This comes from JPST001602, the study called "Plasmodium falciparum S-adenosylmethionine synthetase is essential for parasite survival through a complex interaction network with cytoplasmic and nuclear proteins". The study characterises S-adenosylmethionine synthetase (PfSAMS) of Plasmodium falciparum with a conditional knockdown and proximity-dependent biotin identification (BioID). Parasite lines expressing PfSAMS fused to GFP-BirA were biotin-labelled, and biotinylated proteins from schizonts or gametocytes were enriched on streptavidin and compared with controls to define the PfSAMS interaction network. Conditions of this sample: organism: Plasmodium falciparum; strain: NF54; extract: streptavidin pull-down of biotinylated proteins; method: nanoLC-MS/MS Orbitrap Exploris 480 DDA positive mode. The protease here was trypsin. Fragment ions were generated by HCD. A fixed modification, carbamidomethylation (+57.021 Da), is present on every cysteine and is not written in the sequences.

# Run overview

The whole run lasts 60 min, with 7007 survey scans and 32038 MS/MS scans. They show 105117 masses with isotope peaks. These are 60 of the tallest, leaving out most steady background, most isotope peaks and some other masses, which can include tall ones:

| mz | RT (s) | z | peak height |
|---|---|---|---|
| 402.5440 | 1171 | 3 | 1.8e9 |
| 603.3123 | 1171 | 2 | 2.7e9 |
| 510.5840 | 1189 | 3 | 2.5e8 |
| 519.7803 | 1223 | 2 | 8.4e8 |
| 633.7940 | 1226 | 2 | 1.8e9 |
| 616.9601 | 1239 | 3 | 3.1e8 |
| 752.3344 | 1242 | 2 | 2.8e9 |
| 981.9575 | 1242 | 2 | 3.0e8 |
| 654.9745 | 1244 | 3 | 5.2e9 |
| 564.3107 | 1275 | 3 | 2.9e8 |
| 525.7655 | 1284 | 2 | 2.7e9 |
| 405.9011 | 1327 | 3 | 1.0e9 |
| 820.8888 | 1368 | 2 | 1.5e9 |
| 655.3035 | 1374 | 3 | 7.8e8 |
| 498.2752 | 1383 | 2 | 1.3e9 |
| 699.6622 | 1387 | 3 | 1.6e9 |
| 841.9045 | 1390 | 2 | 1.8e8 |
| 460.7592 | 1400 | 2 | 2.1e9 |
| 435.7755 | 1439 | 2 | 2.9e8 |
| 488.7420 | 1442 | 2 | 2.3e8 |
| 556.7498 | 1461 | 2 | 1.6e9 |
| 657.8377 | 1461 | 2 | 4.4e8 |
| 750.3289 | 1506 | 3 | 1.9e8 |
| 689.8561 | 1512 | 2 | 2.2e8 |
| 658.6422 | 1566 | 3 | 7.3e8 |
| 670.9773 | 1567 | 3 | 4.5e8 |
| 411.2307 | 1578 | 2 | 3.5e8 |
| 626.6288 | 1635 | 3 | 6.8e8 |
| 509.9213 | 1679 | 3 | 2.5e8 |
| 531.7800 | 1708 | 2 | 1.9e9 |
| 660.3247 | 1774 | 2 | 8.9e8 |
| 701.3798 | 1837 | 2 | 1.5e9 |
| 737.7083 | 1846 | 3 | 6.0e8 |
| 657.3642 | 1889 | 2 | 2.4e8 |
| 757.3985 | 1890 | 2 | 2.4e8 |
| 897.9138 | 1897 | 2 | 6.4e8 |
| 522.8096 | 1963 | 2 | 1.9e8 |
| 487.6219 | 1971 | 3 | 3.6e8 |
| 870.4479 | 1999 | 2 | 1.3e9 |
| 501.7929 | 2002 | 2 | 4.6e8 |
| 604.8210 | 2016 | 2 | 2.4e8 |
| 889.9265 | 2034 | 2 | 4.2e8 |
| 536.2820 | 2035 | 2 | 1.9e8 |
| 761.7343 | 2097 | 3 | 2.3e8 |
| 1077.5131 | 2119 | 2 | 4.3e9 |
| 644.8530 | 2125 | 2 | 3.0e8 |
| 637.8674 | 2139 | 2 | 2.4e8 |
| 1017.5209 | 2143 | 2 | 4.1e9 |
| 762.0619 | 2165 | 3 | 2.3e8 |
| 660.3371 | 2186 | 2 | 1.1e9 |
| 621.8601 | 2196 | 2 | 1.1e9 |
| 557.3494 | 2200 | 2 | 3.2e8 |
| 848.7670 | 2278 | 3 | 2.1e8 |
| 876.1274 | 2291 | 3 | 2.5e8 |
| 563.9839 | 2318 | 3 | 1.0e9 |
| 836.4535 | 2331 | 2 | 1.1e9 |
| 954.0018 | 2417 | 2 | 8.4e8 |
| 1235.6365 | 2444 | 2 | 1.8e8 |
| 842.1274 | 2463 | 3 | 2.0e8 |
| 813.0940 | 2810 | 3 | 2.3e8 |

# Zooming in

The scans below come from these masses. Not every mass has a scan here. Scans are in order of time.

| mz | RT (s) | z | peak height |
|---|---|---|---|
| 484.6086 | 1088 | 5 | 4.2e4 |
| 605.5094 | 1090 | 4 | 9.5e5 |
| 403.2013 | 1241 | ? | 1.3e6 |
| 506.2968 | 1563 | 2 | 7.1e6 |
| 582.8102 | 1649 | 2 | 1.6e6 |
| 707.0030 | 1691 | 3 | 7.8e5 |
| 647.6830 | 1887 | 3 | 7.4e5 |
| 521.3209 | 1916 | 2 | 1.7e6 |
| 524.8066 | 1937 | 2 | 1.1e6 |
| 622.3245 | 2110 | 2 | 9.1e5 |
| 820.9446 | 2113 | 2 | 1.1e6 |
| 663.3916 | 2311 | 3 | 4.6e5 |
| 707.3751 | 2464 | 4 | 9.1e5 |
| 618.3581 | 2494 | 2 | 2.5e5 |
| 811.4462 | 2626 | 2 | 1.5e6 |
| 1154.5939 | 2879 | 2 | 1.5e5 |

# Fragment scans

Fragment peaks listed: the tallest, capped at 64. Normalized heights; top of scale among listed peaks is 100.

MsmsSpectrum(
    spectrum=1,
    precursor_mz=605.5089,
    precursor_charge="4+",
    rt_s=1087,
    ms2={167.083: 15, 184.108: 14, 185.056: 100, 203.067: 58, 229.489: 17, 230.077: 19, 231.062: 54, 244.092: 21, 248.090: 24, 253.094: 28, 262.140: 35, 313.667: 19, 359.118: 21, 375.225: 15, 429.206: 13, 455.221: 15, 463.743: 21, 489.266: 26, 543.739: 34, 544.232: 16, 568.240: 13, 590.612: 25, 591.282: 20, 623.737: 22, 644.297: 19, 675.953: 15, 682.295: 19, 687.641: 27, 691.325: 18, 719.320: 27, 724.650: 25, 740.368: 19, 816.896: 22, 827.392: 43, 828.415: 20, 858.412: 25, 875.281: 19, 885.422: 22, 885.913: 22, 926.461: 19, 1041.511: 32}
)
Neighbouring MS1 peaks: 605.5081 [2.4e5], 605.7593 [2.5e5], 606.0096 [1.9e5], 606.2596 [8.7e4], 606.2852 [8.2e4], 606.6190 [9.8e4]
Potential peptides:
1. DDQMCHSFNDKDVSNHNLDK | near certain, 99%
Fragment ions: 262.140 -> y2, 375.225 -> y3, 489.266 -> y4, 313.667 -> y5^2, 740.368 -> y6, 827.392 -> y7, 926.461 -> y8, 463.743 -> y8^2, 1041.511 -> y9, 816.896 -> y14^2, 885.422 -> y15^2, 590.612 -> y15^3, 687.641 -> y17^3, 231.062 -> b2, 359.118 -> b3, 455.221 -> y8-NH3^2, 691.325 -> y12-NH3^2, 203.067 -> a2, 230.077 -> int. ND, 244.092 -> int. DQ

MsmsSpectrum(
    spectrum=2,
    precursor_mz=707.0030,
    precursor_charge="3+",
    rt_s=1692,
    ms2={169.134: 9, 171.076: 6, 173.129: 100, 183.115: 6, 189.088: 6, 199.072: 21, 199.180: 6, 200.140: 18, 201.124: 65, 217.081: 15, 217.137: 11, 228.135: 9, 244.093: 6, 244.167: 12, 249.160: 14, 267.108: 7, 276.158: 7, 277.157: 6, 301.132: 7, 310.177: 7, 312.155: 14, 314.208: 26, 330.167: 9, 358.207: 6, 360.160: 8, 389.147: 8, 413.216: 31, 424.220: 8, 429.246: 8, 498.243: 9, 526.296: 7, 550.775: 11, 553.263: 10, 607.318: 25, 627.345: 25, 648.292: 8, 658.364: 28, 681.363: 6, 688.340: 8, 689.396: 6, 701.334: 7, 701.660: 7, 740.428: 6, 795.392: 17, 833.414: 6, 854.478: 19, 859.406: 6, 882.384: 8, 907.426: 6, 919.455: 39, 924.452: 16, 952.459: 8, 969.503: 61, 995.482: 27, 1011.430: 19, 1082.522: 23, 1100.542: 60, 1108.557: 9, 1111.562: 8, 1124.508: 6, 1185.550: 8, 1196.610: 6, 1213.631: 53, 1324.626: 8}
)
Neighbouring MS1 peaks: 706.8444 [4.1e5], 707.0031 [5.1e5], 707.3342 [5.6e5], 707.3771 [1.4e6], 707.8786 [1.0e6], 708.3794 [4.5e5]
Potential peptides:
1. KCLDMFSELAENKENYK | near certain, 99%
Fragment ions: 310.177 -> y2, 424.220 -> y3, 553.263 -> y4, 681.363 -> y5, 795.392 -> y6, 924.452 -> y7, 995.482 -> y8, 498.243 -> y8^2, 1108.557 -> y9, 1324.626 -> y11, 859.406 -> y14^2, 648.292 -> b5, 882.384 -> b7, 1011.430 -> b8, 1124.508 -> b9, 907.426 -> y7-NH3, 701.334 -> prec-NH3^3

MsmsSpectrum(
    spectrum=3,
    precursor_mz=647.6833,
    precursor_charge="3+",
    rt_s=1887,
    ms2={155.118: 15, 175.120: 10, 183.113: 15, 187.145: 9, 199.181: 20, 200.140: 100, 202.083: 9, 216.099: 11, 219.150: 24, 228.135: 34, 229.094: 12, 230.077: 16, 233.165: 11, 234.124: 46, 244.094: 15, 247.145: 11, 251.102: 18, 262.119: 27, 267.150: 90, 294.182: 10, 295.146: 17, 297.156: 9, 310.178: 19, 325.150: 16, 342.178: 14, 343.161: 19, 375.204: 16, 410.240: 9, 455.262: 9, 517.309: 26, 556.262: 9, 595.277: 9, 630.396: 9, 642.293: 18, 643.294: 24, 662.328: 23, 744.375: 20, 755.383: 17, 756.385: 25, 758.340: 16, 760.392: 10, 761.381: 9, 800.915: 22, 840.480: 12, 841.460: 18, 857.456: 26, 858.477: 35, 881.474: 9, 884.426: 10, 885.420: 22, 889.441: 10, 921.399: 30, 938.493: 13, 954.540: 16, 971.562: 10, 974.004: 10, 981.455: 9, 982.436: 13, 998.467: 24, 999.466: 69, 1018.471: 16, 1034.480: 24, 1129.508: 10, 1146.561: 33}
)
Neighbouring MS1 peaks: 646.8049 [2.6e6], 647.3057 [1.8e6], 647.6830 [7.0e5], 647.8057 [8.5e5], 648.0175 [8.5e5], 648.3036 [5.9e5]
Potential peptides:
1. NIIINNIKEELQNEEK | very likely, 90%
Fragment ions: 760.392 -> y6, 889.441 -> y7, 1018.471 -> y8, 1146.561 -> y9, 744.375 -> y12^2, 800.915 -> y13^2, 857.456 -> y14^2, 228.135 -> b2, 200.140 -> a2, 342.178 -> int. INN, 455.262 -> int. IINN
Probably co-isolated: FFNELSNMYK, 2+, precursor 646.81. Ions: 295.146 -> b2, 310.178 -> y2, 642.293 -> y5, 755.383 -> y6, 884.426 -> y7, 998.467 -> y8

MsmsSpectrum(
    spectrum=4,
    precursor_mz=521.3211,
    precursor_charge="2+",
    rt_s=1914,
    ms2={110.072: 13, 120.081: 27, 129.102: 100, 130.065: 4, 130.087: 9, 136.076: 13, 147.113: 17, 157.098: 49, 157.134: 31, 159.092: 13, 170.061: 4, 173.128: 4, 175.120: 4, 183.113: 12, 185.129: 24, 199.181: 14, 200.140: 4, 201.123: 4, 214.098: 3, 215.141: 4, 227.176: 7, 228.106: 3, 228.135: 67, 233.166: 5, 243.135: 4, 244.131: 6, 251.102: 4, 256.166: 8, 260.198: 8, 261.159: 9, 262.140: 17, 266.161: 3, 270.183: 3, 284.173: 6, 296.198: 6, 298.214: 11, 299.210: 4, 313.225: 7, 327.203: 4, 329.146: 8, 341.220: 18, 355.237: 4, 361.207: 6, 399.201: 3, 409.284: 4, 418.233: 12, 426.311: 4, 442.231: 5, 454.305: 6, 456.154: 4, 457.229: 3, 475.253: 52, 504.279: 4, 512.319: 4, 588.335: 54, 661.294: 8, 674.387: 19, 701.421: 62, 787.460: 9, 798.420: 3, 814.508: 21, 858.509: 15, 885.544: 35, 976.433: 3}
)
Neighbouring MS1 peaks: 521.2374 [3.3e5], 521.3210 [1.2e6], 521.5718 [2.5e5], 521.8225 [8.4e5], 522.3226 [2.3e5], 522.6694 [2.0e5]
Potential peptides:
1. GVALLIGGVDK | near certain, 99%
Fragment ions: 147.113 -> y1, 262.140 -> y2, 361.207 -> y3, 418.233 -> y4, 475.253 -> y5, 588.335 -> y6, 701.421 -> y7, 814.508 -> y8, 885.544 -> y9, 157.098 -> b2, 228.135 -> b3, 341.220 -> b4, 454.305 -> b5, 130.087 -> y1-NH3, 244.131 -> y2-H2O, 129.102 -> a2, 200.140 -> a3, 313.225 -> a4, 426.311 -> a5, 512.319 -> prec-H2O^2, 157.134 -> int. AL-CO, 185.129 -> int. AL, 199.181 -> int. LL-CO, 227.176 -> int. LL, 298.214 -> int. ALL, 327.203 -> int. IGGV, 329.146 -> int. GGVD

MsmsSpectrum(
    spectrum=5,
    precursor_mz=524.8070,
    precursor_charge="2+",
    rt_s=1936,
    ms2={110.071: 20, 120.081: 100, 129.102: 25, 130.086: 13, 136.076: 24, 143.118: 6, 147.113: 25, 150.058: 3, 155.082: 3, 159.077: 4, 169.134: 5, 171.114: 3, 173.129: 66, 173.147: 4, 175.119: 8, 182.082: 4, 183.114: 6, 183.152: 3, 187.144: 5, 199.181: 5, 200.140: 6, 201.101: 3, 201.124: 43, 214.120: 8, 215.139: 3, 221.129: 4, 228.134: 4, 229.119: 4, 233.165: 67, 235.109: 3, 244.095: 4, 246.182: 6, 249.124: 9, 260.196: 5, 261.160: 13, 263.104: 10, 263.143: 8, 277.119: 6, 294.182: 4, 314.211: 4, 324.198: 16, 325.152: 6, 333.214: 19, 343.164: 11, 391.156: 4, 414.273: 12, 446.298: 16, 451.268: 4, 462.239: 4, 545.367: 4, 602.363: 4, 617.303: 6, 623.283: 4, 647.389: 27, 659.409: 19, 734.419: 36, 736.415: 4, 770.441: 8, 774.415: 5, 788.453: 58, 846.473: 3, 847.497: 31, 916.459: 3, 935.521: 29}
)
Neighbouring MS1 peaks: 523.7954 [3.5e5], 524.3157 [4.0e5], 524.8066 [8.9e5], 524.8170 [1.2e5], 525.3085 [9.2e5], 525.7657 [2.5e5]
Potential peptides:
1. LFENVLSVK | near certain, 99%
Fragment ions: 147.113 -> y1, 246.182 -> y2, 333.214 -> y3, 446.298 -> y4, 545.367 -> y5, 659.409 -> y6, 788.453 -> y7, 935.521 -> y8, 261.160 -> b2, 129.102 -> y1-H2O, 130.086 -> y1-NH3, 215.139 -> y4-NH3^2, 770.441 -> y7-H2O, 233.165 -> a2, 173.129 -> int. LS-CO, 183.114 -> int. LS-H2O, 201.124 -> int. LS, 214.120 -> int. NV, 244.095 -> int. EN, 249.124 -> int. FE-CO, 277.119 -> int. FE, 325.152 -> int. ENV-H2O, 343.164 -> int. ENV, 120.081 -> imm. F

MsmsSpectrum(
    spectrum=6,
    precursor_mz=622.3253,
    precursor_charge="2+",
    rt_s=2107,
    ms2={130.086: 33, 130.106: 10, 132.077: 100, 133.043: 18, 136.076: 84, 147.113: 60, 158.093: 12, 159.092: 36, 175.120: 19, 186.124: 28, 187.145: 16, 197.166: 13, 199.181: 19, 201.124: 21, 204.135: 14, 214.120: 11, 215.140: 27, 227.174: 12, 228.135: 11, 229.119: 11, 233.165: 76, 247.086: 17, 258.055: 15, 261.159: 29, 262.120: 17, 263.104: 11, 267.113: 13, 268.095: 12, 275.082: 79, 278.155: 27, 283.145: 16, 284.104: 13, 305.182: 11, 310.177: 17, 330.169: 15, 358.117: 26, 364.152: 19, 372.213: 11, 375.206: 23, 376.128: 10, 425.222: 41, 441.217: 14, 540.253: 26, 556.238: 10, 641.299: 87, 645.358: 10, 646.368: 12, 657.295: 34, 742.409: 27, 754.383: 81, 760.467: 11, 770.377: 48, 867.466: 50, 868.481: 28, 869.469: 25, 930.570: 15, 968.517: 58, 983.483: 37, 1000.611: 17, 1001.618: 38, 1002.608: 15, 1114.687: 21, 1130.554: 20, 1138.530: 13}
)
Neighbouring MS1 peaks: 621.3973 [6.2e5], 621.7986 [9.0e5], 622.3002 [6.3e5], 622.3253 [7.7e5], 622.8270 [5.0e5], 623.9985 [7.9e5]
Potential peptides:
1. IFNVITDMYK | near certain, 99%
Fragment ions: 147.113 -> y1, 310.177 -> y2, 441.217 -> y3, 556.238 -> y4, 657.295 -> y5, 770.377 -> y6, 983.483 -> y8, 1130.554 -> y9, 261.159 -> b2, 375.206 -> b3, 130.086 -> y1-NH3, 233.165 -> a2, 330.169 -> int. ITD, 136.076 -> imm. Y
Probably co-isolated: NCTLLTDFMK, 2+, precursor 621.80. Ions: 275.082 -> b2, 278.155 -> y2, 376.128 -> b3, 425.222 -> y3, 540.253 -> y4, 641.299 -> y5, 754.383 -> y6, 867.466 -> y7, 968.517 -> y8

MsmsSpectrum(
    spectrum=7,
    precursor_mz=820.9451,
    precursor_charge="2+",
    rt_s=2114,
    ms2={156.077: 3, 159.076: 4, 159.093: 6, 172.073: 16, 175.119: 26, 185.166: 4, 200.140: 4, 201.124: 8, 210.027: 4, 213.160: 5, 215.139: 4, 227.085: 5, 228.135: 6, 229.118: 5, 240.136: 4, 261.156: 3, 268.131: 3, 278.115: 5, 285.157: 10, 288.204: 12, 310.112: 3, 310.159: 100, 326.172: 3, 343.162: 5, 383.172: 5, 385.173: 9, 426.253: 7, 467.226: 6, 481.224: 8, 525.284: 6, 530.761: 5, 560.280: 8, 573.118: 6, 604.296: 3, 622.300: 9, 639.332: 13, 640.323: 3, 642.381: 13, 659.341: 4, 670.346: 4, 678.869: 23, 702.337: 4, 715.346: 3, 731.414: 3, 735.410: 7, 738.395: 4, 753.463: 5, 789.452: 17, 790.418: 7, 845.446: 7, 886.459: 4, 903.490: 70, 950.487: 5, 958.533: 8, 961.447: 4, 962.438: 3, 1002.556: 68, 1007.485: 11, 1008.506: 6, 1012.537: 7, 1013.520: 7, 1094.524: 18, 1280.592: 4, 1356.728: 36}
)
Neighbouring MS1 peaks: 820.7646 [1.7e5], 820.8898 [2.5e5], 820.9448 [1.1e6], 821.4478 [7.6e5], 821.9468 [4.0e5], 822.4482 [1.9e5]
Potential peptides: unidentified

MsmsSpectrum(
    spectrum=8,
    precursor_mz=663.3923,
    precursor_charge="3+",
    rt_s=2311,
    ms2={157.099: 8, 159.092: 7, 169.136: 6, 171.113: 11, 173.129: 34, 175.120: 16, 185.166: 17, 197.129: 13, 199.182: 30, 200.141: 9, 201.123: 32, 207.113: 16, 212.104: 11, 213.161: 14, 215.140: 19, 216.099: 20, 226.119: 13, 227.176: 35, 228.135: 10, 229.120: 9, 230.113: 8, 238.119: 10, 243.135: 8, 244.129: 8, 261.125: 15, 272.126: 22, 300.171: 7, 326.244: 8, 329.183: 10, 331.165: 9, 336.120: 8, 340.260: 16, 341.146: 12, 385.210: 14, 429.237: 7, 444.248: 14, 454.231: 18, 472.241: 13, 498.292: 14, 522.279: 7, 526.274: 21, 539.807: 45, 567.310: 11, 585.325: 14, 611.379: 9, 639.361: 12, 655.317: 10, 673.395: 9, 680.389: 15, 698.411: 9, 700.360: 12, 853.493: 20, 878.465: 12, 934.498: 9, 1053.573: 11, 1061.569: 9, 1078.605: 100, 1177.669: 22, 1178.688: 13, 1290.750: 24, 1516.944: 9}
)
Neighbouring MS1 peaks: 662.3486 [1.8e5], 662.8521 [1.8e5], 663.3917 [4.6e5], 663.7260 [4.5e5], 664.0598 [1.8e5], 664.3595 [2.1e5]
Potential peptides:
1. LSN[+0.9840]GVLIIVPQTLIHNQK | very likely, 95%
Fragment ions: 526.274 -> y4, 639.361 -> y5, 853.493 -> y7, 1078.605 -> y9, 539.807 -> y9^2, 1177.669 -> y10, 1290.750 -> y11, 1516.944 -> y13, 201.123 -> b2, 472.241 -> b5, 585.325 -> b6, 698.411 -> b7, 1061.569 -> y9-NH3, 454.231 -> b5-H2O, 567.310 -> b6-H2O, 680.389 -> b7-H2O, 173.129 -> a2, 444.248 -> a5, 157.099 -> int. GV, 169.136 -> int. VP-CO, 185.166 -> int. VL-CO, 197.129 -> int. VP, 199.182 -> int. LI-CO, 212.104 -> int. QT-H2O, 213.161 -> int. VL, 215.140 -> int. TL, 226.119 -> int. PQ, 227.176 -> int. LI, 230.113 -> int. QT, 272.126 -> int. N[+0.9840]GV, 326.244 -> int. VLI, 340.260 -> int. LII, 385.210 -> int. N[+0.9840]GVL

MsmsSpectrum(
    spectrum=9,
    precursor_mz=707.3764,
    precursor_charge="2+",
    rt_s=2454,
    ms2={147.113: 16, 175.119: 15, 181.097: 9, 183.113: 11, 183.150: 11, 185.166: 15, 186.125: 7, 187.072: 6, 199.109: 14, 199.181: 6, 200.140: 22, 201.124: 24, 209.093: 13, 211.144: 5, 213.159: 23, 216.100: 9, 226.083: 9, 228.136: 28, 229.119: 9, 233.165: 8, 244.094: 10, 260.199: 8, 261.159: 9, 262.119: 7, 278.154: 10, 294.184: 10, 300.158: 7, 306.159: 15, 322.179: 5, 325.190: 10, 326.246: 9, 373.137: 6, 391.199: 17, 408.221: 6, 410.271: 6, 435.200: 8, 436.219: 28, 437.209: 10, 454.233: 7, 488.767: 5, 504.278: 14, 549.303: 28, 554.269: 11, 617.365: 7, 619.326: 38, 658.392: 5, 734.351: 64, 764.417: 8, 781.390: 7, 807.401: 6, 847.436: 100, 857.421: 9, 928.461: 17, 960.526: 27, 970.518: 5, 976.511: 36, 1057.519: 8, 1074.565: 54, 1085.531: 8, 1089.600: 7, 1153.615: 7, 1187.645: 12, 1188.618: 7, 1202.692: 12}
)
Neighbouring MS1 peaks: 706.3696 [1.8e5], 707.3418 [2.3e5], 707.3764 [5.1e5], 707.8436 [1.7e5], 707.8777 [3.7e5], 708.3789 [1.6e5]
Potential peptides: no peptide assigned

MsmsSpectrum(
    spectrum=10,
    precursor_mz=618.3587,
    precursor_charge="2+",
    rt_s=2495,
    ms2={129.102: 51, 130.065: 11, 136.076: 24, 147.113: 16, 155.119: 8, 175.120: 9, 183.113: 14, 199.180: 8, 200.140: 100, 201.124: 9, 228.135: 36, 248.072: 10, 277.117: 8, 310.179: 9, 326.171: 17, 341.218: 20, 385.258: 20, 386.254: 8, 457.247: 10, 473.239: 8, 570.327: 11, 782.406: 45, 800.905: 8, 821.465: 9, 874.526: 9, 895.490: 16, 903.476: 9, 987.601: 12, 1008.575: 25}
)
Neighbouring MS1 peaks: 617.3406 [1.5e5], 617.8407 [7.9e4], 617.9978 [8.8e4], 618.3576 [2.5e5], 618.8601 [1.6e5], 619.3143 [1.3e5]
Potential peptides:
1. NILLPDLFYK | near certain, 99%
Fragment ions: 147.113 -> y1, 310.179 -> y2, 457.247 -> y3, 570.327 -> y4, 782.406 -> y6, 895.490 -> y7, 1008.575 -> y8, 228.135 -> b2, 341.218 -> b3, 129.102 -> y1-H2O, 200.140 -> a2, 326.171 -> int. LPD, 473.239 -> int. PDLF, 136.076 -> imm. Y

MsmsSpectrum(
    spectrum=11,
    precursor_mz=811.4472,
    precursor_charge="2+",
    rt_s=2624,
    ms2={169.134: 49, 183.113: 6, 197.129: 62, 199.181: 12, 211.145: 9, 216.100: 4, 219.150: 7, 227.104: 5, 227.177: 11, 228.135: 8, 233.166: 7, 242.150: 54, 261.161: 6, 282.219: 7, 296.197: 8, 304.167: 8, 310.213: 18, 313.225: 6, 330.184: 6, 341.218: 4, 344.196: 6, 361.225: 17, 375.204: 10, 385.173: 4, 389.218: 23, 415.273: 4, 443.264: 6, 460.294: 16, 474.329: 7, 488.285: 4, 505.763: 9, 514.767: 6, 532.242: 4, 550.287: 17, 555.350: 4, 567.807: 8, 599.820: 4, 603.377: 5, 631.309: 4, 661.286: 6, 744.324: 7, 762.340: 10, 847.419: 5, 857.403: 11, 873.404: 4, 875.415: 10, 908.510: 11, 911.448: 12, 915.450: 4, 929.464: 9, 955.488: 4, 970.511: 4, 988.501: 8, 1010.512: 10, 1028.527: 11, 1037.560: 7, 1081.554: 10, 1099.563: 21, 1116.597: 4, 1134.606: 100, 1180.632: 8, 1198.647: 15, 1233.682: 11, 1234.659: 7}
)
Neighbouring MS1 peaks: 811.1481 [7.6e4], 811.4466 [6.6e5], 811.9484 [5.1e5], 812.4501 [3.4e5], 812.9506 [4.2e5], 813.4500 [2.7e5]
Potential peptides:
1. GALFVPESAFETLIK | near certain, 99%
Fragment ions: 474.329 -> y4, 603.377 -> y5, 908.510 -> y8, 1037.560 -> y9, 1134.606 -> y10, 567.807 -> y10^2, 1233.682 -> y11, 242.150 -> b3, 389.218 -> b4, 488.285 -> b5, 1116.597 -> y10-H2O, 361.225 -> a4, 460.294 -> a5, 344.196 -> int. FVP, 385.173 -> int. PESA, 532.242 -> int. PESAF, 661.286 -> int. PESAFE

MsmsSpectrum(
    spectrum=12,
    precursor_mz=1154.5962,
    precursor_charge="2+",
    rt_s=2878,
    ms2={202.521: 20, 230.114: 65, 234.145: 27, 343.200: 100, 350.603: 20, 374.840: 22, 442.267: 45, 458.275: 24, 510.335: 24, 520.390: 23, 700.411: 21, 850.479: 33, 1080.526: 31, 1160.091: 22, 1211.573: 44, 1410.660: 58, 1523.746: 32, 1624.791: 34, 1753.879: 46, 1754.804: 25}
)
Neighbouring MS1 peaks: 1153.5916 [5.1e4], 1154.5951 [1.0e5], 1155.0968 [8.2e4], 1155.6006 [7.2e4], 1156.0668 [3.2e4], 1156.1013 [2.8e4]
Potential peptides:
1. TQLVLETLAQMDDLQDFLSK | near certain, 99%
Fragment ions: 234.145 -> y2, 1080.526 -> y9, 1211.573 -> y10, 1410.660 -> y12, 1523.746 -> y13, 1624.791 -> y14, 230.114 -> b2, 343.200 -> b3, 442.267 -> b4

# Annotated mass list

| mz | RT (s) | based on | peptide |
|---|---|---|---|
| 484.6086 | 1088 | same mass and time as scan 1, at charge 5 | DDQMCHSFNDKDVSNHNLDK |
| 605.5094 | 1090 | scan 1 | DDQMCHSFNDKDVSNHNLDK |
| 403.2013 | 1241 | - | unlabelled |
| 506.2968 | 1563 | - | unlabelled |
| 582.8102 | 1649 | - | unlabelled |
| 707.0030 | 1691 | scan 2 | KCLDMFSELAENKENYK |
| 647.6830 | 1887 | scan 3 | NIIINNIKEELQNEEK |
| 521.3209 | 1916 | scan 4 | GVALLIGGVDK |
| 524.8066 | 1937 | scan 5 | LFENVLSVK |
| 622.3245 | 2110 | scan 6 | IFNVITDMYK |
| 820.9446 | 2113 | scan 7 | unlabelled |
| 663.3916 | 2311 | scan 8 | LSN[+0.9840]GVLIIVPQTLIHNQK |
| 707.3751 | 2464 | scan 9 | unlabelled |
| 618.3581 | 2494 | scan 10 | NILLPDLFYK |
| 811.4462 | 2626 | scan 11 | GALFVPESAFETLIK |
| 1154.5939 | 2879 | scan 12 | TQLVLETLAQMDDLQDFLSK |